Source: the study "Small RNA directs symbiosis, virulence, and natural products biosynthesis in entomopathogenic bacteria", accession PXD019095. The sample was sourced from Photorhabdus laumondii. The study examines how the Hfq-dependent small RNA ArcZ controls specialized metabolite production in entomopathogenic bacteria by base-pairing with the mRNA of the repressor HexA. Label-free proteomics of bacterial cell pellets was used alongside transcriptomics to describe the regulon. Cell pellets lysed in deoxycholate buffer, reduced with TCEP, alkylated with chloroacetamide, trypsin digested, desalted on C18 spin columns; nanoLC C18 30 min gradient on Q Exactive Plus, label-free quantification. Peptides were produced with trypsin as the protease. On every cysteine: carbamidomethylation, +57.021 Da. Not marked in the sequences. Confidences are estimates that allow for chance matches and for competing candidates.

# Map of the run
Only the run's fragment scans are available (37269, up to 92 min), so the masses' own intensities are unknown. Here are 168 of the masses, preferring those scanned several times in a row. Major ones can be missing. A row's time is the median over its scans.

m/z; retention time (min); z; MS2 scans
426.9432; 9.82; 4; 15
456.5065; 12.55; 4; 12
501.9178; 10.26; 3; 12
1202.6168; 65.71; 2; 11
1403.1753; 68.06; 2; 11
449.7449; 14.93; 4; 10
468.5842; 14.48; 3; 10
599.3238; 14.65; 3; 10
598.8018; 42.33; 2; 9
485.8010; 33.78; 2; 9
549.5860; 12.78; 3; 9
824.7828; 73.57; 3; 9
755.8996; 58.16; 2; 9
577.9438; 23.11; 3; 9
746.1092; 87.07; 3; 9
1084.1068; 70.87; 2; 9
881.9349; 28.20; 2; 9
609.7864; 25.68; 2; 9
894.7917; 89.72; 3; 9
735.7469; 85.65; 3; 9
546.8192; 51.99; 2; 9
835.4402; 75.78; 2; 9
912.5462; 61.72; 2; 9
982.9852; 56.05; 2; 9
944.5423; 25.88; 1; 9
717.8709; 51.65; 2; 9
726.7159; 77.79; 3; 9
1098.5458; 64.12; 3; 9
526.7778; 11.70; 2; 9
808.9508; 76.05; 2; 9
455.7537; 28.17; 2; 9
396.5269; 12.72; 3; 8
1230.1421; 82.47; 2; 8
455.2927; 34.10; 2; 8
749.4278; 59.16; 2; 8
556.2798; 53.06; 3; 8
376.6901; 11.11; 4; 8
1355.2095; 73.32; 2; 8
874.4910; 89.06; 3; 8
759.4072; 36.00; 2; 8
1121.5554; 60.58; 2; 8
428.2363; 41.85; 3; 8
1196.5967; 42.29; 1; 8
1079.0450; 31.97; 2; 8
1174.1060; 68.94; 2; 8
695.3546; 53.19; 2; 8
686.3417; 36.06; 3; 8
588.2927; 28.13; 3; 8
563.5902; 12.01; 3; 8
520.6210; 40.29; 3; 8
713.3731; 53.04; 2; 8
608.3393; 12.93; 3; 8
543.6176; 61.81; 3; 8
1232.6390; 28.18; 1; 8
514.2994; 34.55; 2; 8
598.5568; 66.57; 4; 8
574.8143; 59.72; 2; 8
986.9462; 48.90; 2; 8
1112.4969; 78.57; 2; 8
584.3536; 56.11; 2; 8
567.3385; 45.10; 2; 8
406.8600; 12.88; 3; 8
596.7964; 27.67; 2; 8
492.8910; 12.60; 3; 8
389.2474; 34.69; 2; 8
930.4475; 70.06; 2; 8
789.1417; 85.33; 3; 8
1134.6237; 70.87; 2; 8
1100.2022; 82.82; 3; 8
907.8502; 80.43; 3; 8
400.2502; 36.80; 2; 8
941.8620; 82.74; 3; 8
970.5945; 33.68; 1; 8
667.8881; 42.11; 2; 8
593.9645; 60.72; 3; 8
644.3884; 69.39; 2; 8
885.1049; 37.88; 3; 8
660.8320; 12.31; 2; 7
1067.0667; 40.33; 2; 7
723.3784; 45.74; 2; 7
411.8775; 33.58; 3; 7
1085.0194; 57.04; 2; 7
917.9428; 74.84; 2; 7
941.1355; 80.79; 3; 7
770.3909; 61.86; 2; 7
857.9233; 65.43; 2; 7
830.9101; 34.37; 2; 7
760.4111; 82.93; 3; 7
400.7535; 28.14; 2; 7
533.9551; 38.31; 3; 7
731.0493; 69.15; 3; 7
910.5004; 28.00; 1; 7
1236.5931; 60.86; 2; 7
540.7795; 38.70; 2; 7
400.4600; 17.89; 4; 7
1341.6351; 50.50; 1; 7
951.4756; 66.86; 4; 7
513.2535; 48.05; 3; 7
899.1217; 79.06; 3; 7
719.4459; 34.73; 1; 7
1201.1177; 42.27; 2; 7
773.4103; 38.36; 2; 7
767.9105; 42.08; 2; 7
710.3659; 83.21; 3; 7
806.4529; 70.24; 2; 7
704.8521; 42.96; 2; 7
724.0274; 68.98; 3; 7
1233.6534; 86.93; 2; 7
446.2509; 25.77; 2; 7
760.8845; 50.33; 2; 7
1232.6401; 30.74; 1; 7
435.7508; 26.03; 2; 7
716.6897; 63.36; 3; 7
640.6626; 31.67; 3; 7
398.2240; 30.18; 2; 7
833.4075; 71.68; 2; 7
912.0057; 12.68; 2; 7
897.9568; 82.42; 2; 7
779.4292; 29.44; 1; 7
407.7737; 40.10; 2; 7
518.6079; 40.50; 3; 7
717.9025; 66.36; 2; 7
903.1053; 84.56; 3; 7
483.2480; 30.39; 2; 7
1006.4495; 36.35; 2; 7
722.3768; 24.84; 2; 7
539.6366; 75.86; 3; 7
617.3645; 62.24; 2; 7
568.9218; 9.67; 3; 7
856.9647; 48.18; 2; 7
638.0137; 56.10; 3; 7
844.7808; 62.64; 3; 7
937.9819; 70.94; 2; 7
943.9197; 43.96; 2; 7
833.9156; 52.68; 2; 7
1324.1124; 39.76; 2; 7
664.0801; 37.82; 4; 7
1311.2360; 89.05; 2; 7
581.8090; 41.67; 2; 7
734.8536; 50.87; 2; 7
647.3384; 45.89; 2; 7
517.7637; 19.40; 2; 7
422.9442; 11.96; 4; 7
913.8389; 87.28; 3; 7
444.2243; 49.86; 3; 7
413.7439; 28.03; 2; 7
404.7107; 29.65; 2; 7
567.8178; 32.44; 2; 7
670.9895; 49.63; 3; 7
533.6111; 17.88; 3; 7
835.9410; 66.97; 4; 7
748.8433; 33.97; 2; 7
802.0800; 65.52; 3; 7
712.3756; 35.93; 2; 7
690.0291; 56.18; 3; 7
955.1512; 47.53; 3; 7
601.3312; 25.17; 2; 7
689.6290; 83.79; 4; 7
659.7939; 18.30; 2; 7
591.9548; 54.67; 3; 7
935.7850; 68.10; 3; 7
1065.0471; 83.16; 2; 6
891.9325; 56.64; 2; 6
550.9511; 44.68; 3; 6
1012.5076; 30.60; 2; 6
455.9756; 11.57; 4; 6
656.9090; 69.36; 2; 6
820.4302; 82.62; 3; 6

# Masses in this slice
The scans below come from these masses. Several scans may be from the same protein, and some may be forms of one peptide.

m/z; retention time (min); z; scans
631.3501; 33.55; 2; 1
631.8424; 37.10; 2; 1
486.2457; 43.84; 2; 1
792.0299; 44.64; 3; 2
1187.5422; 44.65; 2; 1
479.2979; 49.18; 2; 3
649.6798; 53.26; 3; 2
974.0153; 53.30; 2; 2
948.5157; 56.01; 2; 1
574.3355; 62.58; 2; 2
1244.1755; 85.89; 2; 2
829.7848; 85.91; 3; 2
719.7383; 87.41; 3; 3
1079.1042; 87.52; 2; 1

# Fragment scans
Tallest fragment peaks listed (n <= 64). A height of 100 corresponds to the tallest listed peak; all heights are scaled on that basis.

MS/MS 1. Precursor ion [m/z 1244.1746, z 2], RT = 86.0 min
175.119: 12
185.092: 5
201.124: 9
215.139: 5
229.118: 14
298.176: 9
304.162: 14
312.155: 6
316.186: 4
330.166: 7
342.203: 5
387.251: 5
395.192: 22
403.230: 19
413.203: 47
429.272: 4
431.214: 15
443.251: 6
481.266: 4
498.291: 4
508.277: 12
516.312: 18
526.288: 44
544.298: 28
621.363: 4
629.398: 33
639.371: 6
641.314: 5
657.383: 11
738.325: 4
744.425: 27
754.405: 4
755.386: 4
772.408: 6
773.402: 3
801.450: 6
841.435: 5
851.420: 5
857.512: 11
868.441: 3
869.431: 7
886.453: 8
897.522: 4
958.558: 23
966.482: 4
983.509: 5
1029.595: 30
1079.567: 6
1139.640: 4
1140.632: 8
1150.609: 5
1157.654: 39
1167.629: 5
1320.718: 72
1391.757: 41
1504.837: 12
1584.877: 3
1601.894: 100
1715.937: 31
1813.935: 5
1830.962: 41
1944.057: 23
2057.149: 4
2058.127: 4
Peak identities: {"y1 +R": 175.12, "y2 +E": 304.16, "y3 +V": 403.23, "y4 +L": 516.31, "y5 +L": 629.40, "y6 +D": 744.43, "y7 +I": 857.51, "y8 +T": 958.56, "y9 +A": 1029.60, "y10 +Q": 1157.65, "y11 +Y": 1320.72, "y12 +A": 1391.76, "y13 +L": 1504.84, "y14 +P": 1601.89, "y14^2": 801.45, "y15 +N": 1715.94, "y16 +D": 1830.96, "y17 +L": 1944.06, "b2 +DI": 229.12, "b3 +T": 330.17, "b4 +T": 431.21, "b5 +L": 544.30, "b6 +L": 657.38, "b7 +D": 772.41, "b8 +N": 886.45, "b9 +P": 983.51, "b11 +LA": 1167.63, "y10-H2O": 1139.64, "y10-NH3": 1140.63, "y14-NH3": 1584.88, "y16-NH3": 1813.94, "b3-H2O": 312.16, "b4-H2O": 413.20, "b5-H2O": 526.29, "b6-H2O": 639.37, "b7-H2O": 754.41, "b8-H2O": 868.44, "b8-NH3": 869.43, "b9-NH3": 966.48, "b11-NH3": 1150.61, "a2": 201.12, "internal IT": 215.14, "internal ITT-H2O": 298.18, "internal ITT": 316.19, "internal LLD": 342.20, "internal ITTL": 429.27, "internal TLLD": 443.25, "b7+i": 773.40}
Possible identities:
- DITTLLDNPLAYQATIDLLVER (almost certain, 99%)
Source protein: Adenine phosphoribosyltransferase (apt, Q7N0N9)

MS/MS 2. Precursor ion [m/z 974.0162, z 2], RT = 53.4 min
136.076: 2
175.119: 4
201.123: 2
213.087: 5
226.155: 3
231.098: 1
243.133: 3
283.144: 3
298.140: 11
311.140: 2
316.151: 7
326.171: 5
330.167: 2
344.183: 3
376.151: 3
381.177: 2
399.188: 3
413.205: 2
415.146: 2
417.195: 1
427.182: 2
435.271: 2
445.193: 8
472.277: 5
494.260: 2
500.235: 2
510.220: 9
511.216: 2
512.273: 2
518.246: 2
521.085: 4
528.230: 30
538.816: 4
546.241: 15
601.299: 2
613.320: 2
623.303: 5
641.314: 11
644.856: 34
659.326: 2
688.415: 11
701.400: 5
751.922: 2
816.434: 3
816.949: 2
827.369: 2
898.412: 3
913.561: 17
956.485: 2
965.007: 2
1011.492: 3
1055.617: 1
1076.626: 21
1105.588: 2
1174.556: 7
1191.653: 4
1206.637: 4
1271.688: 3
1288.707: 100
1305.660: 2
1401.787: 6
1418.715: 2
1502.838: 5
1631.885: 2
Peak identities: {"y1 +R": 175.12, "y3 +LF": 435.27, "y6 +PGV": 688.42, "y8 +PK": 913.56, "y9 +Y": 1076.63, "y9^2": 538.82, "y10 +D": 1191.65, "y11 +P": 1288.71, "y11^2": 644.86, "y12 +I": 1401.79, "y12^2": 701.40, "y13 +T": 1502.84, "y13^2": 751.92, "y14 +E": 1631.89, "b3 +DSI": 316.15, "b4 +E": 445.19, "b5 +T": 546.24, "b6 +I": 659.33, "y11-NH3": 1271.69, "b3-H2O": 298.14, "b4-H2O": 427.18, "b5-H2O": 528.23, "b6-H2O": 641.31, "a4": 417.20, "a5": 518.25, "prec-H2O^2": 965.01, "internal SI": 201.12, "internal PD": 213.09, "internal PK": 226.16, "internal ET": 231.10, "internal IE": 243.13, "internal IPD": 326.17, "internal SIE": 330.17, "internal IET": 344.18, "internal PDY": 376.15, "internal PDYPK": 601.30, "imm(Y)": 136.08}
Possible identities:
- DSIETIPDYPKPGVLFR (almost certain, 99%)
Source protein: Adenine phosphoribosyltransferase (apt, Q7N0N9)

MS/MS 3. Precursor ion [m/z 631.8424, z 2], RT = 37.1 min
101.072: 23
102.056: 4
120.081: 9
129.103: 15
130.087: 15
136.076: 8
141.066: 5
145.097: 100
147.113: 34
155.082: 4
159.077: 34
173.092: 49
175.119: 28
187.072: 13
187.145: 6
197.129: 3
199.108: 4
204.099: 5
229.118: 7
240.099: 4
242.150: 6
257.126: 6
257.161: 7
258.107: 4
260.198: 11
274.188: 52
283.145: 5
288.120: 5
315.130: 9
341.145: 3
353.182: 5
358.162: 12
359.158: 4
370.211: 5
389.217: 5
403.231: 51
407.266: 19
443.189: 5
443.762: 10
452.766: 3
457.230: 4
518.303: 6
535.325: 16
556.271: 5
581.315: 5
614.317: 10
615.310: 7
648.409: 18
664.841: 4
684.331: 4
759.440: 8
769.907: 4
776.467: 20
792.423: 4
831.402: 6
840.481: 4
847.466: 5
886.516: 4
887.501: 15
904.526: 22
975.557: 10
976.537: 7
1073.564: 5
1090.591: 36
Peak identities: {"y1 +K": 147.11, "y2 +I": 260.20, "y3 +F": 407.27, "y4 +Q": 535.33, "y5 +L": 648.41, "y6 +Q": 776.47, "y7 +Q": 904.53, "y7^2": 452.77, "y8 +A": 975.56, "y9 +N(deam)": 1090.59, "y10^2 +A": 581.32, "b2 +TA": 173.09, "b3 +N(deam)": 288.12, "b4 +A": 359.16, "y1-H2O": 129.10, "y1-NH3": 130.09, "y4-NH3": 518.30, "y6-NH3": 759.44, "y7-NH3": 887.50, "y9-NH3": 1073.56, "b2-H2O": 155.08, "b4-H2O": 341.15, "a2": 145.10, "internal AN(deam)-CO": 159.08, "internal AN(deam)": 187.07, "internal QL": 242.15, "internal QQ": 257.13, "internal AN(deam)A": 258.11, "internal N(deam)AQ": 315.13, "internal QQL": 370.21, "internal LQF": 389.22, "internal N(deam)AQQ": 443.19, "imm(Q)": 101.07, "imm(F)": 120.08}
Possible identities:
- TAN(deam)AQQLQFIK (almost certain, 99%)
Source protein: Adenine phosphoribosyltransferase (apt, Q7N0N9)

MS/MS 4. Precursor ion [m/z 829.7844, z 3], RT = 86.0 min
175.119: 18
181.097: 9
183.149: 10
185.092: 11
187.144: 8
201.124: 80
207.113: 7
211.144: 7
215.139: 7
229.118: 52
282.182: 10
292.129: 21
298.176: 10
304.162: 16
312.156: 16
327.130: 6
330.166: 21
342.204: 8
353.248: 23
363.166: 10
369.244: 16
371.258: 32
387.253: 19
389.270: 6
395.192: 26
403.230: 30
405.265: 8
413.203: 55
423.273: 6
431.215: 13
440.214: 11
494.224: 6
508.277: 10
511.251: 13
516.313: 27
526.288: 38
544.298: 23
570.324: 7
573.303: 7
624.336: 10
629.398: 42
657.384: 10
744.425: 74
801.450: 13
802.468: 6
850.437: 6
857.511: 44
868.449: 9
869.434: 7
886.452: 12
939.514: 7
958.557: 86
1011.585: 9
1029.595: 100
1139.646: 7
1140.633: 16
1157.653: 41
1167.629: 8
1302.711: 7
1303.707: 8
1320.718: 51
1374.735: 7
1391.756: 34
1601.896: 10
The same neutral mass as scan 1, at another charge and at about the same time. Shared peaks include scan 1's y7, y8, y9, y10, y11, y12, y14 and y14^2.
Peak identities: {"y1 +R": 175.12, "y2 +E": 304.16, "y3 +V": 403.23, "y4 +L": 516.31, "y5 +L": 629.40, "y6 +D": 744.43, "y7 +I": 857.51, "y8 +T": 958.56, "y9 +A": 1029.60, "y10 +Q": 1157.65, "y11 +Y": 1320.72, "y12 +A": 1391.76, "y14 +PL": 1601.90, "y14^2": 801.45, "b2 +DI": 229.12, "b3 +T": 330.17, "b4 +T": 431.22, "b5 +L": 544.30, "b6 +L": 657.38, "b8 +DN": 886.45, "b11 +PLA": 1167.63, "y9-H2O": 1011.59, "y10-H2O": 1139.65, "y10-NH3": 1140.63, "y10-H2O^2": 570.32, "y11-H2O": 1302.71, "y12-NH3": 1374.74, "b3-H2O": 312.16, "b4-H2O": 413.20, "b5-H2O": 526.29, "b8-H2O": 868.45, "b8-NH3": 869.43, "a2": 201.12, "internal PL-CO": 183.15, "internal IT-CO": 187.14, "internal PL": 211.14, "internal IT": 215.14, "internal PLA": 282.18, "internal YQ": 292.13, "internal DNP": 327.13, "internal LLD": 342.20, "internal AYQ": 363.17, "internal LDNP": 440.21, "internal PLAYQ": 573.30, "y11-H2O+i": 1303.71}
Possible identities:
- DITTLLDNPLAYQATIDLLVER (almost certain, 99%)
Source protein: Adenine phosphoribosyltransferase (apt, Q7N0N9)

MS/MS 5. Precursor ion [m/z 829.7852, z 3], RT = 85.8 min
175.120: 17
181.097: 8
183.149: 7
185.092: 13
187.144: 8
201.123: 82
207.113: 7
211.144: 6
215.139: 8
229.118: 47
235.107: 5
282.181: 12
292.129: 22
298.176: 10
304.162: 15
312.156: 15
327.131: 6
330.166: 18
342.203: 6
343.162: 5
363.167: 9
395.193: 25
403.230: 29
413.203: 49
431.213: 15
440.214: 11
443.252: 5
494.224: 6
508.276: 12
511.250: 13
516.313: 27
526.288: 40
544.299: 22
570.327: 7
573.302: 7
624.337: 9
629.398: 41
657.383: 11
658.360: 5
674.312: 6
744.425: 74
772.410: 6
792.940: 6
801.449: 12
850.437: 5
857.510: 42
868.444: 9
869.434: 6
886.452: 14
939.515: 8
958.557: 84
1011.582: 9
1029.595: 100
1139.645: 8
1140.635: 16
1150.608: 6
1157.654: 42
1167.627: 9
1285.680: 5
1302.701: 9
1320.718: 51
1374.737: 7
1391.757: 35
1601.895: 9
The same neutral mass as scan 1, at another charge and at about the same time. Recurring here: that scan's y7, y8, y9, y10, y11, y12, y14 and y14^2.
Peak identities: {"y1 +R": 175.12, "y2 +E": 304.16, "y3 +V": 403.23, "y4 +L": 516.31, "y5 +L": 629.40, "y6 +D": 744.43, "y7 +I": 857.51, "y8 +T": 958.56, "y9 +A": 1029.60, "y10 +Q": 1157.65, "y11 +Y": 1320.72, "y12 +A": 1391.76, "y14 +PL": 1601.90, "y14^2": 801.45, "b2 +DI": 229.12, "b3 +T": 330.17, "b4 +T": 431.21, "b5 +L": 544.30, "b6 +L": 657.38, "b7 +D": 772.41, "b8 +N": 886.45, "b11 +PLA": 1167.63, "y9-H2O": 1011.58, "y10-H2O": 1139.65, "y10-NH3": 1140.64, "y10-H2O^2": 570.33, "y11-H2O": 1302.70, "y12-NH3": 1374.74, "y14-NH3^2": 792.94, "b3-H2O": 312.16, "b4-H2O": 413.20, "b5-H2O": 526.29, "b8-H2O": 868.44, "b8-NH3": 869.43, "b11-NH3": 1150.61, "a2": 201.12, "internal PL-CO": 183.15, "internal IT-CO": 187.14, "internal AY-CO": 207.11, "internal PL": 211.14, "internal IT": 215.14, "internal AY": 235.11, "internal PLA": 282.18, "internal YQ": 292.13, "internal DNP": 327.13, "internal LLD": 342.20, "internal LDN": 343.16, "internal AYQ": 363.17, "internal LDNP": 440.21, "internal TLLD": 443.25, "internal PLAYQ": 573.30}
Possible identities:
- DITTLLDNPLAYQATIDLLVER (almost certain, 99%)
Source protein: Adenine phosphoribosyltransferase (apt, Q7N0N9)

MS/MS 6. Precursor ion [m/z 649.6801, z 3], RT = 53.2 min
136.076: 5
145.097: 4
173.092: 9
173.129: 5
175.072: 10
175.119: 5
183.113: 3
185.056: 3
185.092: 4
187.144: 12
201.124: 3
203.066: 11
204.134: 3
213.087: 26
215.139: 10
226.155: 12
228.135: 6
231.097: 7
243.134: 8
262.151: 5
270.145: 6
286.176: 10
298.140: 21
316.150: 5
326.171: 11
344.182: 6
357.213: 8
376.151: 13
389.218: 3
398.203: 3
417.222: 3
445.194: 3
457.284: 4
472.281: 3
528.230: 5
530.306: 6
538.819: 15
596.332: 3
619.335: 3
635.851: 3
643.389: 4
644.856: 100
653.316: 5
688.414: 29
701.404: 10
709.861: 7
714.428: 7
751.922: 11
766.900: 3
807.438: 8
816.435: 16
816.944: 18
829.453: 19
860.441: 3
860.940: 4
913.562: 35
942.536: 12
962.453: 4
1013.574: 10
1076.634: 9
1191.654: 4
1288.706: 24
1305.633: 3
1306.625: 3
Same neutral mass as scan 2, at another charge and at about the same time. Recurring here: scan 2's y8, y9, y9^2, y10, y11, y11^2, y12^2 and y13^2.
Peak identities: {"y1 +R": 175.12, "y6": 688.41, "y8 +PK": 913.56, "y8^2": 457.28, "y9 +Y": 1076.63, "y9^2": 538.82, "y10 +D": 1191.65, "y10^2": 596.33, "y11 +P": 1288.71, "y11^2": 644.86, "y12^2 +I": 701.40, "y13^2 +T": 751.92, "b2 +DS": 203.07, "b3 +I": 316.15, "b4 +E": 445.19, "y9-NH3^2": 530.31, "y11-H2O^2": 635.85, "y14-H2O^2": 807.44, "b2-H2O": 185.06, "b3-H2O": 298.14, "b5-H2O": 528.23, "a2": 175.07, "internal SI-CO": 173.13, "internal SI-H2O": 183.11, "internal PD-CO": 185.09, "internal TI-CO": 187.14, "internal SI": 201.12, "internal PD": 213.09, "internal TI": 215.14, "internal PK": 226.16, "internal ET": 231.10, "internal IE": 243.13, "internal IPD": 326.17, "internal IET": 344.18, "internal PDY": 376.15, "internal YPK": 389.22, "imm(Y)": 136.08}
Possible identities:
- DSIETIPDYPKPGVLFR (almost certain, 99%)
Source protein: Adenine phosphoribosyltransferase (apt, Q7N0N9)
Further peaks fit a co-eluting peptide: TALAIDAIINQR (2+, m/z 649.88): b2 173.09, b3 286.18, b4 357.21, y3 417.22, y5 643.39, y6 714.43, y7 829.45, y8 942.54, y9 1013.57

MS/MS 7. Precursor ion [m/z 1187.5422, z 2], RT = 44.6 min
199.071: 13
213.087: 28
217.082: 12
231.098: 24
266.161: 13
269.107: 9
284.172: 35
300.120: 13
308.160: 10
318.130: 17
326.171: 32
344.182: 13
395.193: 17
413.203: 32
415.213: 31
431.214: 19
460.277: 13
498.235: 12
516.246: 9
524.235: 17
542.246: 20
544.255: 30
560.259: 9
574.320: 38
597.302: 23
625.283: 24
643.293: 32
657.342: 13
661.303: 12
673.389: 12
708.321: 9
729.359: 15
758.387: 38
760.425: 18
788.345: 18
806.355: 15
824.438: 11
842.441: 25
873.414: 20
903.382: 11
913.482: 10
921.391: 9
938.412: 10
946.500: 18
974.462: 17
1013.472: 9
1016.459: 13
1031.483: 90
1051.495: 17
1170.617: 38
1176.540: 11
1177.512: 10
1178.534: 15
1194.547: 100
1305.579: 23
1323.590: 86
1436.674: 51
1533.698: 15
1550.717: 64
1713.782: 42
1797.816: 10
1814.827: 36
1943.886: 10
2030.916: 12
Peak identities: {"y2 +HK": 284.17, "y3 +M": 415.21, "y4 +E": 544.26, "y5 +L": 657.34, "y6 +T": 758.39, "y7 +D": 873.41, "y8 +T": 974.46, "y9 +G": 1031.48, "y10 +Y": 1194.55, "y11 +E": 1323.59, "y12 +L": 1436.67, "y13 +N": 1550.72, "y14 +Y": 1713.78, "y15 +T": 1814.83, "y16 +E": 1943.89, "y17 +S": 2030.92, "b2 +ET": 231.10, "b3 +L": 344.18, "b4 +S": 431.21, "b5 +E": 560.26, "b6 +T": 661.30, "b8 +YN": 938.41, "b9 +L": 1051.50, "y2-H2O": 266.16, "y9-H2O": 1013.47, "y10-H2O": 1176.54, "y10-NH3": 1177.51, "y11-H2O": 1305.58, "y13-NH3": 1533.70, "y15-NH3": 1797.82, "b2-H2O": 213.09, "b3-H2O": 326.17, "b4-H2O": 413.20, "b5-H2O": 542.25, "b6-H2O": 643.29, "b7-H2O": 806.36, "b8-NH3": 921.39, "prec-H2O^2": 1178.53, "internal SE-H2O": 199.07, "internal SE": 217.08, "internal MH": 269.11, "internal SET-H2O": 300.12, "internal SET": 318.13}
Possible identities:
- ETLSETYNLEYGTDTLEMHK (almost certain, 99%)
Source protein: Adenine phosphoribosyltransferase (apt, Q7N0N9)

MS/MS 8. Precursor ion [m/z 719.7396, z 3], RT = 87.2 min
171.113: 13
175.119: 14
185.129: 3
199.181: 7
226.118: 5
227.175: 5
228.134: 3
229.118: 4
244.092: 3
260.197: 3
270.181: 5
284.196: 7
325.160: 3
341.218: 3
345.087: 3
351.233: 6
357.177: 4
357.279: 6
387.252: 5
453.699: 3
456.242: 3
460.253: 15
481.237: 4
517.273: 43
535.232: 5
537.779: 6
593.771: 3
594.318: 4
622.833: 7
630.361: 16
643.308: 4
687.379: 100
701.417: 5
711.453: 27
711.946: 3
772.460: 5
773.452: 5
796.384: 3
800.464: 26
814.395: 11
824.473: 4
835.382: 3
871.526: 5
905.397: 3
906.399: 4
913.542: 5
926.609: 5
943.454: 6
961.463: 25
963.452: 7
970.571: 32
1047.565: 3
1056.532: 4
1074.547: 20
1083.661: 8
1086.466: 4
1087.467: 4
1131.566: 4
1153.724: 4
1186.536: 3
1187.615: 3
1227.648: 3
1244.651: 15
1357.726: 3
Peak identities: {"y1 +R": 175.12, "y4 +GVE": 460.25, "y5 +G": 517.27, "y6 +L": 630.36, "y7 +G": 687.38, "y8 +L": 800.46, "y9 +L": 913.54, "y10 +G": 970.57, "y11 +I": 1083.66, "b2 +LG": 171.11, "b3 +G": 228.13, "b4 +E": 357.18, "b5 +V": 456.24, "b9": 814.40, "b10 +F": 961.46, "b11 +I": 1074.55, "b13 +IG": 1244.65, "b14 +L": 1357.73, "b9-H2O": 796.38, "b10-H2O": 943.45, "b11-H2O": 1056.53, "internal II-CO": 199.18, "internal II": 227.18, "internal EV": 229.12, "internal GGE": 244.09, "internal IIG": 284.20, "internal GLLG": 341.22}
Possible identities:
- LGGEVSEAAFIIGLLGLGGVER (almost certain, 99%)
Source protein: Adenine phosphoribosyltransferase (apt, Q7N0N9)

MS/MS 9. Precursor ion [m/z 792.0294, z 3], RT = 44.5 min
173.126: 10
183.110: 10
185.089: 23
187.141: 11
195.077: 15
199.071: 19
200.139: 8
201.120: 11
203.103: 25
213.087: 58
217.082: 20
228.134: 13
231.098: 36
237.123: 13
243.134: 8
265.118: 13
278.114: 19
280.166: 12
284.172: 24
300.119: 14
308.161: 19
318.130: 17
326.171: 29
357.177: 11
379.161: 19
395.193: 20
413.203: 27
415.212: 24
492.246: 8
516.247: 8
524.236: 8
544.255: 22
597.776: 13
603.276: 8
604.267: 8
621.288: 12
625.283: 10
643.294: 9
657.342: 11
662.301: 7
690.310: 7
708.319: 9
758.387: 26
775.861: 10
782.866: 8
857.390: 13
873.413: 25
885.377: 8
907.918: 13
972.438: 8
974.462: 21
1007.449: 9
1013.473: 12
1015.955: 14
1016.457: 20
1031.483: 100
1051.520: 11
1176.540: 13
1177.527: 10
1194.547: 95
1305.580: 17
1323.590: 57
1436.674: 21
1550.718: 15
The same neutral mass as scan 7, at another charge and at about the same time. Shared peaks include that scan's y6, y7, y8, y9, y10, y11, y12 and y13.
Peak identities: {"y2 +HK": 284.17, "y3 +M": 415.21, "y4 +E": 544.26, "y5 +L": 657.34, "y6 +T": 758.39, "y7 +D": 873.41, "y8 +T": 974.46, "y9 +G": 1031.48, "y9^2": 516.25, "y10 +Y": 1194.55, "y10^2": 597.78, "y11 +E": 1323.59, "y11^2": 662.30, "y12 +L": 1436.67, "y13 +N": 1550.72, "y13^2": 775.86, "y14^2 +Y": 857.39, "y15^2 +T": 907.92, "y16^2 +E": 972.44, "y17^2 +S": 1015.96, "b2 +ET": 231.10, "y9-H2O": 1013.47, "y10-H2O": 1176.54, "y10-NH3": 1177.53, "y11-H2O": 1305.58, "y17-NH3^2": 1007.45, "b2-H2O": 213.09, "b3-H2O": 326.17, "b4-H2O": 413.20, "b6-H2O": 643.29, "a2": 203.10, "internal LS-CO": 173.13, "internal LS-H2O": 183.11, "internal SE-H2O": 199.07, "internal NL-CO": 200.14, "internal LS": 201.12, "internal SE": 217.08, "internal NL": 228.13, "internal TY-CO": 237.12, "internal LE": 243.13, "internal TY": 265.12, "internal YN": 278.11, "internal SET-H2O": 300.12, "internal SET": 318.13, "internal NLE": 357.18, "internal TYN": 379.16, "internal TYNL": 492.25, "y17^2+i": 1016.46}
Possible identities:
- ETLSETYNLEYGTDTLEMHK (almost certain, 99%)
Source protein: Adenine phosphoribosyltransferase (apt, Q7N0N9)

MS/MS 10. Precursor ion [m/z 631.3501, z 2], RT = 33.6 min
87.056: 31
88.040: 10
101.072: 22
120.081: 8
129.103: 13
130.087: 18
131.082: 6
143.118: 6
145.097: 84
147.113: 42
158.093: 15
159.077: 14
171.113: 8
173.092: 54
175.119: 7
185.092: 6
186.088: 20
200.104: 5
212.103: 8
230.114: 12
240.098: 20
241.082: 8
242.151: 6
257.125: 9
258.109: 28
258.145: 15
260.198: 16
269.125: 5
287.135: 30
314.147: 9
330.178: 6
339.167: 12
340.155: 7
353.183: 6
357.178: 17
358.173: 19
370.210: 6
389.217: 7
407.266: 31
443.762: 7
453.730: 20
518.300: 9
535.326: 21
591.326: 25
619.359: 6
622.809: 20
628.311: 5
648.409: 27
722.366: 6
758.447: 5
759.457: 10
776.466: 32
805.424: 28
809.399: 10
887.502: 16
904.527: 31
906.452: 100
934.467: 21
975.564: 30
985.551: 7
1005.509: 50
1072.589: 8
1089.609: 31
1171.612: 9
Against scan 3, the neutral mass is about 0.98 Da lighter. The peaks in common include scan 3's y1, y2, y3, y4, y5, y6, y7 and y8. Moved by the same mass: scan 3's b3 to 287.14, b4 to 358.17, y9 to 1089.61.
Peak identities: {"y1 +K": 147.11, "y2 +I": 260.20, "y3 +F": 407.27, "y4 +Q": 535.33, "y5 +L": 648.41, "y6 +Q": 776.47, "y7 +Q": 904.53, "y8 +A": 975.56, "y9 +N": 1089.61, "b2 +TA": 173.09, "b3 +N": 287.14, "b4 +A": 358.17, "y1-H2O": 129.10, "y1-NH3": 130.09, "y4-NH3": 518.30, "y7-NH3": 887.50, "y9-NH3": 1072.59, "b3-H2O": 269.13, "a2": 145.10, "a4": 330.18, "internal AN-CO": 158.09, "internal AN": 186.09, "internal AQ": 200.10, "internal QL": 242.15, "internal QQ": 257.13, "internal NAQ": 314.15, "internal QQL": 370.21, "internal LQF": 389.22, "imm(N)": 87.06, "imm(Q)": 101.07, "imm(F)": 120.08}
Possible identities:
- TANAQQLQFIK (almost certain, 99%)
Source protein: Adenine phosphoribosyltransferase (apt, Q7N0N9)
Further peaks fit a co-eluting peptide: SAVAEGETLVMR (2+, m/z 631.82): b2 159.08, y1 175.12, b3 258.15, y5 619.36, y7 805.42, y8 934.47, y9 1005.51

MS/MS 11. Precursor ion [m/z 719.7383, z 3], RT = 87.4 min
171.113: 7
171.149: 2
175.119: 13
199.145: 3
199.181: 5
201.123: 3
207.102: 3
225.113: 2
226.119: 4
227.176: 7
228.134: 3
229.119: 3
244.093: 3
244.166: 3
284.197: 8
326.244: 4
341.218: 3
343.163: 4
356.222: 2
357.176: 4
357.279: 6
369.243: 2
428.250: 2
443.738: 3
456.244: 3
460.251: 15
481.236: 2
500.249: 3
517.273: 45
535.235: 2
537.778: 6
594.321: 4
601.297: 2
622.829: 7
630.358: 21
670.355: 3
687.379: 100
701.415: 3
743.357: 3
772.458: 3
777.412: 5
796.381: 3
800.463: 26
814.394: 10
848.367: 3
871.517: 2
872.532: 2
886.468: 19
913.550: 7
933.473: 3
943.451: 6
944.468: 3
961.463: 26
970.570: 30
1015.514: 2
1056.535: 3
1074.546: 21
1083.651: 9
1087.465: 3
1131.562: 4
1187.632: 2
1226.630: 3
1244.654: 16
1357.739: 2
The same precursor as scan 8 and at about the same time. Shared peaks include that scan's y4, y5, y6, y7, y8, y9, y10 and y11.
Peak identities: {"y1 +R": 175.12, "y4 +GVE": 460.25, "y5 +G": 517.27, "y6 +L": 630.36, "y7 +G": 687.38, "y8 +L": 800.46, "y9 +L": 913.55, "y10 +G": 970.57, "y11 +I": 1083.65, "b2 +LG": 171.11, "b3 +G": 228.13, "b4 +E": 357.18, "b5 +V": 456.24, "b8 +SEA": 743.36, "b9 +A": 814.39, "b10 +F": 961.46, "b11 +I": 1074.55, "b12 +I": 1187.63, "b13 +G": 1244.65, "b14 +L": 1357.74, "y5-NH3": 500.25, "y7-NH3": 670.36, "b9-H2O": 796.38, "b10-H2O": 943.45, "b11-H2O": 1056.54, "a5": 428.25, "a10": 933.47, "internal II-CO": 199.18, "internal EV-CO": 201.12, "internal II": 227.18, "internal EV": 229.12, "internal GGE": 244.09, "internal IIG": 284.20, "internal GLLG": 341.22, "internal GGEV": 343.16, "b10-H2O+i": 944.47}
Possible identities:
- LGGEVSEAAFIIGLLGLGGVER (almost certain, 99%)
Source protein: Adenine phosphoribosyltransferase (apt, Q7N0N9)

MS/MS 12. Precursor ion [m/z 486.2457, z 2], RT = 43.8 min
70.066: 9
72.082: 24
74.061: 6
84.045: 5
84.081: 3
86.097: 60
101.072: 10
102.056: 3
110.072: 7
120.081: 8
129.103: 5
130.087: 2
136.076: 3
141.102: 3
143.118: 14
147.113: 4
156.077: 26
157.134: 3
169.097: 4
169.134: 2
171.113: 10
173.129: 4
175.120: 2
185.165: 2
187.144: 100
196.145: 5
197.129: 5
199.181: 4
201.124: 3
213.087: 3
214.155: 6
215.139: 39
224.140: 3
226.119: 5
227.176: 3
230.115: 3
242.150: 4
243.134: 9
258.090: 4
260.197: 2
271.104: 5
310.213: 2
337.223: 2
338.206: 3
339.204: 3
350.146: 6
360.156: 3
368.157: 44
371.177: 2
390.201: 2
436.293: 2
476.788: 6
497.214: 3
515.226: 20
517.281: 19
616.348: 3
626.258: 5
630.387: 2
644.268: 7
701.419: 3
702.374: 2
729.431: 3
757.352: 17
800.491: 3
Peak identities: {"y1 +H": 156.08, "y2 +D": 271.10, "y3 +P": 368.16, "y4 +F": 515.23, "y5 +E": 644.27, "y6 +L": 757.35, "b2 +TL": 215.14, "y3-H2O": 350.15, "y4-H2O": 497.21, "y5-H2O": 626.26, "b2-H2O": 197.13, "b3-H2O": 310.21, "a1": 74.06, "a2": 187.14, "internal LL-CO": 199.18, "internal PD": 213.09, "internal LL": 227.18, "internal LE": 243.13, "internal FPD": 360.16, "internal LEF": 390.20, "imm(P)": 70.07, "imm(E-H2O)": 84.05, "imm(L/I)": 86.10, "imm(E)": 102.06, "imm(H)": 110.07, "imm(F)": 120.08}
Possible identities:
- TLLEFPDH (almost certain, 99%)
Source protein: Adenine phosphoribosyltransferase (apt, Q7N0N9)

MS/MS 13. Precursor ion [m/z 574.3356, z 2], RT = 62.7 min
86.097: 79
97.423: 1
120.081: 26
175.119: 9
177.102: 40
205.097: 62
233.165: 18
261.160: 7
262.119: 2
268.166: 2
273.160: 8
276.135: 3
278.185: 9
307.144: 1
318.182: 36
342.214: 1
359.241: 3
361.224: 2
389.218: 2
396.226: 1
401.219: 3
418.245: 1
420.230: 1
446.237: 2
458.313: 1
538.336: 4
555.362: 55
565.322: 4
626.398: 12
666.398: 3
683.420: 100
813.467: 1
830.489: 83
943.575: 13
Peak identities: {"y1 +R": 175.12, "y3 +AL": 359.24, "y4 +V": 458.31, "y5 +P": 555.36, "y5^2": 278.19, "y6 +A": 626.40, "y7 +G": 683.42, "y7^2": 342.21, "y8 +F": 830.49, "y9 +L": 943.58, "b2 +GF": 205.10, "b3 +L": 318.18, "y5-NH3": 538.34, "y7-NH3": 666.40, "y8-NH3": 813.47, "a2": 177.10, "internal FL-CO": 233.17, "internal FL": 261.16, "internal APV": 268.17, "internal FGA": 276.14, "internal LFGA": 389.22, "imm(L/I)": 86.10, "imm(F)": 120.08}
Possible identities:
- GFLFGAPVALR (almost certain, 99%)
Source protein: Adenine phosphoribosyltransferase (apt, Q7N0N9)

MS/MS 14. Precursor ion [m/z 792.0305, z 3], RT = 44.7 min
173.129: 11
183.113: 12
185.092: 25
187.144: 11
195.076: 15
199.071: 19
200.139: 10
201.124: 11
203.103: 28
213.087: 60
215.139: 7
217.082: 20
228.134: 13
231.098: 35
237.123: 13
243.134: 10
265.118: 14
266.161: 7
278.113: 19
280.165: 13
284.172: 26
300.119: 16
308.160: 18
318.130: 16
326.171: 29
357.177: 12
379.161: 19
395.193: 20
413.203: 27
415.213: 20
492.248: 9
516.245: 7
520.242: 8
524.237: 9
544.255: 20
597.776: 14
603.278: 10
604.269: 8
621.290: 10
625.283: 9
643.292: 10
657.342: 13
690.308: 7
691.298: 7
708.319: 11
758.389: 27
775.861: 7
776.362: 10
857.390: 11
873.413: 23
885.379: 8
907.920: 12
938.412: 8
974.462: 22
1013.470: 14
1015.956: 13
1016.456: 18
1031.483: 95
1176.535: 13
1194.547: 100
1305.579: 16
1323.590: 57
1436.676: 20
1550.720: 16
The same neutral mass as scan 7, in a different charge state and at about the same time. Shared peaks include scan 7's y6, y7, y8, y9, y10, y11, y12 and y13.
Peak identities: {"y2 +HK": 284.17, "y3 +M": 415.21, "y4 +E": 544.26, "y5 +L": 657.34, "y6 +T": 758.39, "y7 +D": 873.41, "y8 +T": 974.46, "y9 +G": 1031.48, "y9^2": 516.25, "y10 +Y": 1194.55, "y10^2": 597.78, "y11 +E": 1323.59, "y12 +L": 1436.68, "y13 +N": 1550.72, "y13^2": 775.86, "y14^2 +Y": 857.39, "y15^2 +T": 907.92, "y17^2 +SE": 1015.96, "b2 +ET": 231.10, "b8": 938.41, "y2-H2O": 266.16, "y9-H2O": 1013.47, "y10-H2O": 1176.54, "y11-H2O": 1305.58, "b2-H2O": 213.09, "b3-H2O": 326.17, "b4-H2O": 413.20, "b6-H2O": 643.29, "a2": 203.10, "internal LS-CO": 173.13, "internal LS-H2O": 183.11, "internal TL-CO": 187.14, "internal SE-H2O": 199.07, "internal NL-CO": 200.14, "internal LS": 201.12, "internal TL": 215.14, "internal SE": 217.08, "internal NL": 228.13, "internal TY-CO": 237.12, "internal LE": 243.13, "internal TY": 265.12, "internal YN": 278.11, "internal SET-H2O": 300.12, "internal SET": 318.13, "internal NLE": 357.18, "internal TYN": 379.16, "internal TYNL": 492.25, "internal YNLE": 520.24, "y13^2+i": 776.36, "y17^2+i": 1016.46}
Possible identities:
- ETLSETYNLEYGTDTLEMHK (almost certain, 99%)
Source protein: Adenine phosphoribosyltransferase (apt, Q7N0N9)

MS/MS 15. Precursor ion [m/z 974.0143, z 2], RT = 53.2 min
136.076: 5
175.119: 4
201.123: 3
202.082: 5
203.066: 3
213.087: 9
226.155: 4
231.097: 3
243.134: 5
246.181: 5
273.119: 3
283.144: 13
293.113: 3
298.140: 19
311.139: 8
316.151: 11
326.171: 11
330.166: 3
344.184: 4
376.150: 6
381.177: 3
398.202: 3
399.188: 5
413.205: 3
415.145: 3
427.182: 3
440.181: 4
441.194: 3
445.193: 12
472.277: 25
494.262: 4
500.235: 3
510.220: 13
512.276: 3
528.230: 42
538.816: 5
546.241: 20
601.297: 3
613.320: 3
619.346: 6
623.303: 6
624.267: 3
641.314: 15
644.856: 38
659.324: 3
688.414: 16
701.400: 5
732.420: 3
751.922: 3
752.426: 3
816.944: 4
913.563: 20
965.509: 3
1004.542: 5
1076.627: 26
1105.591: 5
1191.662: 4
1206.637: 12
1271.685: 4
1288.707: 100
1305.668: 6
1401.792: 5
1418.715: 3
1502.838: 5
Same precursor as scan 2 and at about the same time. The peaks in common include that scan's y9^2, y10, y11, y11^2, y12, y12^2, y13 and y13^2.
Peak identities: {"y1 +R": 175.12, "y6": 688.41, "y8 +PK": 913.56, "y9 +Y": 1076.63, "y9^2": 538.82, "y10 +D": 1191.66, "y11 +P": 1288.71, "y11^2": 644.86, "y12 +I": 1401.79, "y12^2": 701.40, "y13 +T": 1502.84, "y13^2": 751.92, "b2 +DS": 203.07, "b3 +I": 316.15, "b4 +E": 445.19, "b5 +T": 546.24, "b6 +I": 659.32, "y11-NH3": 1271.69, "b3-H2O": 298.14, "b4-H2O": 427.18, "b5-H2O": 528.23, "b6-H2O": 641.31, "prec-NH3^2": 965.51, "internal SI": 201.12, "internal PD": 213.09, "internal PK": 226.16, "internal ET": 231.10, "internal IE": 243.13, "internal IPD": 326.17, "internal SIE": 330.17, "internal IET": 344.18, "internal PDY": 376.15, "internal PDYPK": 601.30, "imm(Y)": 136.08, "y13^2+i": 752.43}
Possible identities:
- DSIETIPDYPKPGVLFR (almost certain, 99%)
Source protein: Adenine phosphoribosyltransferase (apt, Q7N0N9)
Further peaks fit a co-eluting peptide: FYETTVTTGSQLFPEVK (2+, m/z 973.99): y2 246.18, b2 311.14, b3 440.18, y4 472.28, y5 619.35, y6 732.42, y9 1004.54, y10 1105.59, y11 1206.64

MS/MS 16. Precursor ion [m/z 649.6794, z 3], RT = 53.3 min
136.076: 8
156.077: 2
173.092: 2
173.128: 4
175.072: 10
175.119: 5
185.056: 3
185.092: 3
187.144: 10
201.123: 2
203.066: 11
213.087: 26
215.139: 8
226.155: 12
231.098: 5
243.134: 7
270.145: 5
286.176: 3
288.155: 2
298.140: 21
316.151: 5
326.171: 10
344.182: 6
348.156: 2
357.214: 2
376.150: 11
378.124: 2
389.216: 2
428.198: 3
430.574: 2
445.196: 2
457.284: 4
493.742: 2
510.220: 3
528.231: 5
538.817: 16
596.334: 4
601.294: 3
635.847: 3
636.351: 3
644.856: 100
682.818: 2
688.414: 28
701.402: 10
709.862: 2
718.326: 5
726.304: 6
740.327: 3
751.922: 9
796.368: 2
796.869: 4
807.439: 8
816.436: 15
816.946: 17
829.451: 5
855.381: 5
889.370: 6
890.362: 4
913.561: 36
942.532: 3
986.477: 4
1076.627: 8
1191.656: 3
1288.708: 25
The same neutral mass as scan 2, at another charge and at about the same time. Recurring here: scan 2's y8, y9, y9^2, y10, y11, y11^2, y12^2 and y13^2.
Peak identities: {"y1 +R": 175.12, "y6": 688.41, "y8 +PK": 913.56, "y8^2": 457.28, "y9 +Y": 1076.63, "y9^2": 538.82, "y10 +D": 1191.66, "y10^2": 596.33, "y11 +P": 1288.71, "y11^2": 644.86, "y12^2 +I": 701.40, "y13^2 +T": 751.92, "b2 +DS": 203.07, "b3 +I": 316.15, "b4 +E": 445.20, "y11-H2O^2": 635.85, "y14-H2O^2": 807.44, "b2-H2O": 185.06, "b3-H2O": 298.14, "b5-H2O": 528.23, "a2": 175.07, "a3": 288.16, "internal SI-CO": 173.13, "internal PD-CO": 185.09, "internal TI-CO": 187.14, "internal SI": 201.12, "internal PD": 213.09, "internal TI": 215.14, "internal PK": 226.16, "internal ET": 231.10, "internal IE": 243.13, "internal IPD": 326.17, "internal IET": 344.18, "internal PDY": 376.15, "internal YPK": 389.22, "internal PDYPK": 601.29, "imm(Y)": 136.08, "y11-H2O^2+i": 636.35}
Possible identities:
- DSIETIPDYPKPGVLFR (almost certain, 99%)
Source protein: Adenine phosphoribosyltransferase (apt, Q7N0N9)
Further peaks fit a co-eluting peptide: TALAIDAIINQR (2+, m/z 649.88): b2 173.09, b3 286.18, b4 357.21, y7 829.45, y8 942.53

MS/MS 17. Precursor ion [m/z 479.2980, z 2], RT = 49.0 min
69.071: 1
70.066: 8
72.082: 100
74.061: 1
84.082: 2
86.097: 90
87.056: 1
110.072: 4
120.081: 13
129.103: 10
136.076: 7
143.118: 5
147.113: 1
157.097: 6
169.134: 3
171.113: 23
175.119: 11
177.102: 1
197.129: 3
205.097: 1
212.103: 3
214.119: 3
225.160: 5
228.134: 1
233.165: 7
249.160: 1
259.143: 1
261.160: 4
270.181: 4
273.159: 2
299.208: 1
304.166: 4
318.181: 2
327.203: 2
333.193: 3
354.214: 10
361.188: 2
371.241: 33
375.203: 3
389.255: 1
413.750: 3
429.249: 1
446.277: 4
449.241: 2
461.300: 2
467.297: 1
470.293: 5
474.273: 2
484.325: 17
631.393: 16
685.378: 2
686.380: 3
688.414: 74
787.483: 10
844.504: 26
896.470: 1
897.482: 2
Peak identities: {"y1 +R": 175.12, "y3 +PV": 371.24, "y4 +I": 484.33, "y5 +F": 631.39, "y6 +G": 688.41, "y7 +V": 787.48, "y8 +G": 844.50, "b2 +LG": 171.11, "b3 +V": 270.18, "b4 +G": 327.20, "b5 +F": 474.27, "y3-NH3": 354.21, "y4-NH3": 467.30, "a2": 143.12, "a4": 299.21, "a5": 446.28, "prec-H2O^2": 470.29, "internal GV-CO": 129.10, "internal GV": 157.10, "internal PV-CO": 169.13, "internal GF-CO": 177.10, "internal PV": 197.13, "internal GF": 205.10, "internal GVG": 214.12, "internal FI-CO": 233.17, "internal FI": 261.16, "internal VGF": 304.17, "internal GFI": 318.18, "internal GVGF": 361.19, "imm(P)": 70.07, "imm(V)": 72.08, "imm(L/I)": 86.10, "imm(F)": 120.08}
Possible identities:
- LGVGFIPVR (almost certain, 99%)
Source protein: Adenine phosphoribosyltransferase (apt, Q7N0N9)

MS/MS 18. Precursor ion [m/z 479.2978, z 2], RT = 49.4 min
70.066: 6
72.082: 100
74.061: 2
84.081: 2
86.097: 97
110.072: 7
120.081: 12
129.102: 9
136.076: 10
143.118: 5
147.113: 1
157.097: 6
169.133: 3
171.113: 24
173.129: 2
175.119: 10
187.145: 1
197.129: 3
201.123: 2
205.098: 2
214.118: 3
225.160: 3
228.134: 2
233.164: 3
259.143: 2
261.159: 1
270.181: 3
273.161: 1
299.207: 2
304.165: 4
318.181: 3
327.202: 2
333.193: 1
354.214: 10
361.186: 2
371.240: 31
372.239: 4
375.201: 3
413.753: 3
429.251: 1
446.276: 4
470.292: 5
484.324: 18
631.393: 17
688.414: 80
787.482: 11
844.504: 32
The same precursor as scan 17 and at about the same time. Recurring here: that scan's b4, y1, y3, y4, y5, y6, y7 and y8.
Peak identities: {"y1 +R": 175.12, "y3 +PV": 371.24, "y4 +I": 484.32, "y5 +F": 631.39, "y6 +G": 688.41, "y7 +V": 787.48, "y8 +G": 844.50, "b2 +LG": 171.11, "b3 +V": 270.18, "b4 +G": 327.20, "y3-NH3": 354.21, "a2": 143.12, "a4": 299.21, "prec-H2O^2": 470.29, "internal GV-CO": 129.10, "internal GV": 157.10, "internal PV-CO": 169.13, "internal PV": 197.13, "internal GF": 205.10, "internal GVG": 214.12, "internal FI-CO": 233.16, "internal FI": 261.16, "internal VGF": 304.17, "internal GFI": 318.18, "internal GVGF": 361.19, "imm(P)": 70.07, "imm(V)": 72.08, "imm(L/I)": 86.10, "imm(F)": 120.08, "y3+i": 372.24}
Possible identities:
- LGVGFIPVR (almost certain, 99%)
Source protein: Adenine phosphoribosyltransferase (apt, Q7N0N9)

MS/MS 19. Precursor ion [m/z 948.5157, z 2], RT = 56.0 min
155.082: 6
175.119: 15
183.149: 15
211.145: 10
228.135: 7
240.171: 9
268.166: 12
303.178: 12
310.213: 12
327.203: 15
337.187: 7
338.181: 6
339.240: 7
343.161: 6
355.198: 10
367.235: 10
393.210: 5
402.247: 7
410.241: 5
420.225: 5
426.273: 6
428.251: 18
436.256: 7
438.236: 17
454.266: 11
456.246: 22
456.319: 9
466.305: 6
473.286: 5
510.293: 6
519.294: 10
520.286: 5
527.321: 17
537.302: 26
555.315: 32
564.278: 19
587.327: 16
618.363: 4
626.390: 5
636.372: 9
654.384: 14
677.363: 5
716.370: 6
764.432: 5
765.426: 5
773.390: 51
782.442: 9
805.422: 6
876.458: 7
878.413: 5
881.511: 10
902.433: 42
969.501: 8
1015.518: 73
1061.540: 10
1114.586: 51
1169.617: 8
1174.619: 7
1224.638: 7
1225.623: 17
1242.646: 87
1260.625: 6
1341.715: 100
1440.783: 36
Peak identities: nothing assigned
Possible identities: none found

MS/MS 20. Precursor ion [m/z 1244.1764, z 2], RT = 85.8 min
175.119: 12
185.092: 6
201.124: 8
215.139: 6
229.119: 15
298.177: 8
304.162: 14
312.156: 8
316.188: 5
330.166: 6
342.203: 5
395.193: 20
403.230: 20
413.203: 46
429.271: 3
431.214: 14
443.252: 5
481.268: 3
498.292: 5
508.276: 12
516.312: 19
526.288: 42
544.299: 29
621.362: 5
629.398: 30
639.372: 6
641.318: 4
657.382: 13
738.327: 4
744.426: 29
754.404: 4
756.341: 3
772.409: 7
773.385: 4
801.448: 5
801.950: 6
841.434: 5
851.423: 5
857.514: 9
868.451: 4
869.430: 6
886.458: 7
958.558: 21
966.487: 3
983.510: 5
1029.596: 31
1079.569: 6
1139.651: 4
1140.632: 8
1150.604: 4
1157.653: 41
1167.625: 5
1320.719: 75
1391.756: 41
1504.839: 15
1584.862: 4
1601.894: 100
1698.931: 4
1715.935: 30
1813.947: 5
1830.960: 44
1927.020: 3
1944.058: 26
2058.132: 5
Same precursor as scan 1 and at about the same time. Shared peaks include scan 1's y11, y12, y13, y14, y14^2, y15, y16 and y17.
Peak identities: {"y1 +R": 175.12, "y2 +E": 304.16, "y3 +V": 403.23, "y4 +L": 516.31, "y5 +L": 629.40, "y6 +D": 744.43, "y7 +I": 857.51, "y8 +T": 958.56, "y9 +A": 1029.60, "y10 +Q": 1157.65, "y11 +Y": 1320.72, "y12 +A": 1391.76, "y13 +L": 1504.84, "y14 +P": 1601.89, "y14^2": 801.45, "y15 +N": 1715.94, "y16 +D": 1830.96, "y17 +L": 1944.06, "b2 +DI": 229.12, "b3 +T": 330.17, "b4 +T": 431.21, "b5 +L": 544.30, "b6 +L": 657.38, "b7 +D": 772.41, "b8 +N": 886.46, "b9 +P": 983.51, "b11 +LA": 1167.63, "y10-H2O": 1139.65, "y10-NH3": 1140.63, "y14-NH3": 1584.86, "y16-NH3": 1813.95, "y17-NH3": 1927.02, "b3-H2O": 312.16, "b4-H2O": 413.20, "b5-H2O": 526.29, "b6-H2O": 639.37, "b7-H2O": 754.40, "b8-NH3": 869.43, "b9-NH3": 966.49, "b11-NH3": 1150.60, "a2": 201.12, "internal IT": 215.14, "internal ITT-H2O": 298.18, "internal ITT": 316.19, "internal LLD": 342.20, "internal ITTL": 429.27, "internal TLLD": 443.25, "y14^2+i": 801.95}
Possible identities:
- DITTLLDNPLAYQATIDLLVER (almost certain, 99%)
Source protein: Adenine phosphoribosyltransferase (apt, Q7N0N9)

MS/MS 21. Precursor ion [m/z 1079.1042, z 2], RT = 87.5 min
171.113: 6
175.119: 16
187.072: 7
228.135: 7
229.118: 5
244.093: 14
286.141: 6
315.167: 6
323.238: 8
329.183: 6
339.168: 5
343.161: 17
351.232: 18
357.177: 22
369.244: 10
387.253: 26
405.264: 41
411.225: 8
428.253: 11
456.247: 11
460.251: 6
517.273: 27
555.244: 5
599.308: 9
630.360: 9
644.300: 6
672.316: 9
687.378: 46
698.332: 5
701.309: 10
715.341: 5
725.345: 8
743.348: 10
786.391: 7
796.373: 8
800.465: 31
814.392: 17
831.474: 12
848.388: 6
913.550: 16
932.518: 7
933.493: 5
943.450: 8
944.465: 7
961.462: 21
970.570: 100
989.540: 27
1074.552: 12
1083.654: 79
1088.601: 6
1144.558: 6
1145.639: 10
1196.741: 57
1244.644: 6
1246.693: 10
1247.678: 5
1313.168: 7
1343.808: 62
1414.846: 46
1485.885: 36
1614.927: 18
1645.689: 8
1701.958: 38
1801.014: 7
Same neutral mass as scan 11, in a different charge state and at about the same time. The peaks in common include that scan's y4, y5, y6, y7, y8, y9, y10 and y11.
Peak identities: {"y1 +R": 175.12, "y4 +GVE": 460.25, "y5 +G": 517.27, "y6 +L": 630.36, "y7 +G": 687.38, "y8 +L": 800.47, "y9 +L": 913.55, "y10 +G": 970.57, "y11 +I": 1083.65, "y12 +I": 1196.74, "y13 +F": 1343.81, "y14 +A": 1414.85, "y15 +A": 1485.89, "y16 +E": 1614.93, "y17 +S": 1701.96, "y18 +V": 1801.01, "b2 +LG": 171.11, "b3 +G": 228.14, "b4 +E": 357.18, "b5 +V": 456.25, "b7 +SE": 672.32, "b8 +A": 743.35, "b9 +A": 814.39, "b10 +F": 961.46, "b11 +I": 1074.55, "b13 +IG": 1244.64, "b4-H2O": 339.17, "b8-H2O": 725.35, "b9-H2O": 796.37, "b10-H2O": 943.45, "a4": 329.18, "a5": 428.25, "a9": 786.39, "internal GE": 187.07, "internal EV": 229.12, "internal GGE": 244.09, "internal GEV": 286.14, "internal GGEV": 343.16, "b10-H2O+i": 944.47}
Possible identities:
- LGGEVSEAAFIIGLLGLGGVER (almost certain, 99%)
Source protein: Adenine phosphoribosyltransferase (apt, Q7N0N9)

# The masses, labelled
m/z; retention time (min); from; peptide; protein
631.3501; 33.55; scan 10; TANAQQLQFIK; apt
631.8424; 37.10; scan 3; TAN(deam)AQQLQFIK; apt
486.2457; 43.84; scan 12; TLLEFPDH; apt
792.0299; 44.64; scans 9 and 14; ETLSETYNLEYGTDTLEMHK; apt
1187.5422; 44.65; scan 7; ETLSETYNLEYGTDTLEMHK; apt
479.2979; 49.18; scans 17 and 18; LGVGFIPVR; apt
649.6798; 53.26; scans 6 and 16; DSIETIPDYPKPGVLFR; apt
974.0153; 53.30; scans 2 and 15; DSIETIPDYPKPGVLFR; apt
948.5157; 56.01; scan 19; not assigned; -
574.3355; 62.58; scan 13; GFLFGAPVALR; apt
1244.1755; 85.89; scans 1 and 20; DITTLLDNPLAYQATIDLLVER; apt
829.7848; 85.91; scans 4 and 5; DITTLLDNPLAYQATIDLLVER; apt
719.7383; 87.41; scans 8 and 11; LGGEVSEAAFIIGLLGLGGVER; apt
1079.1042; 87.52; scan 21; LGGEVSEAAFIIGLLGLGGVER; apt

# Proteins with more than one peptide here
- Scans 1, 2, 3, 4, 5, 6, 7, 8, 9, 10, 11, 12, 13, 14, 15, 16, 17, 18, 20 and 21: 8 peptides of Adenine phosphoribosyltransferase (apt, Q7N0N9). These scans cover residues 2-51, 67-86, 94-113, 145-166 and 176-183 of its 183 residues.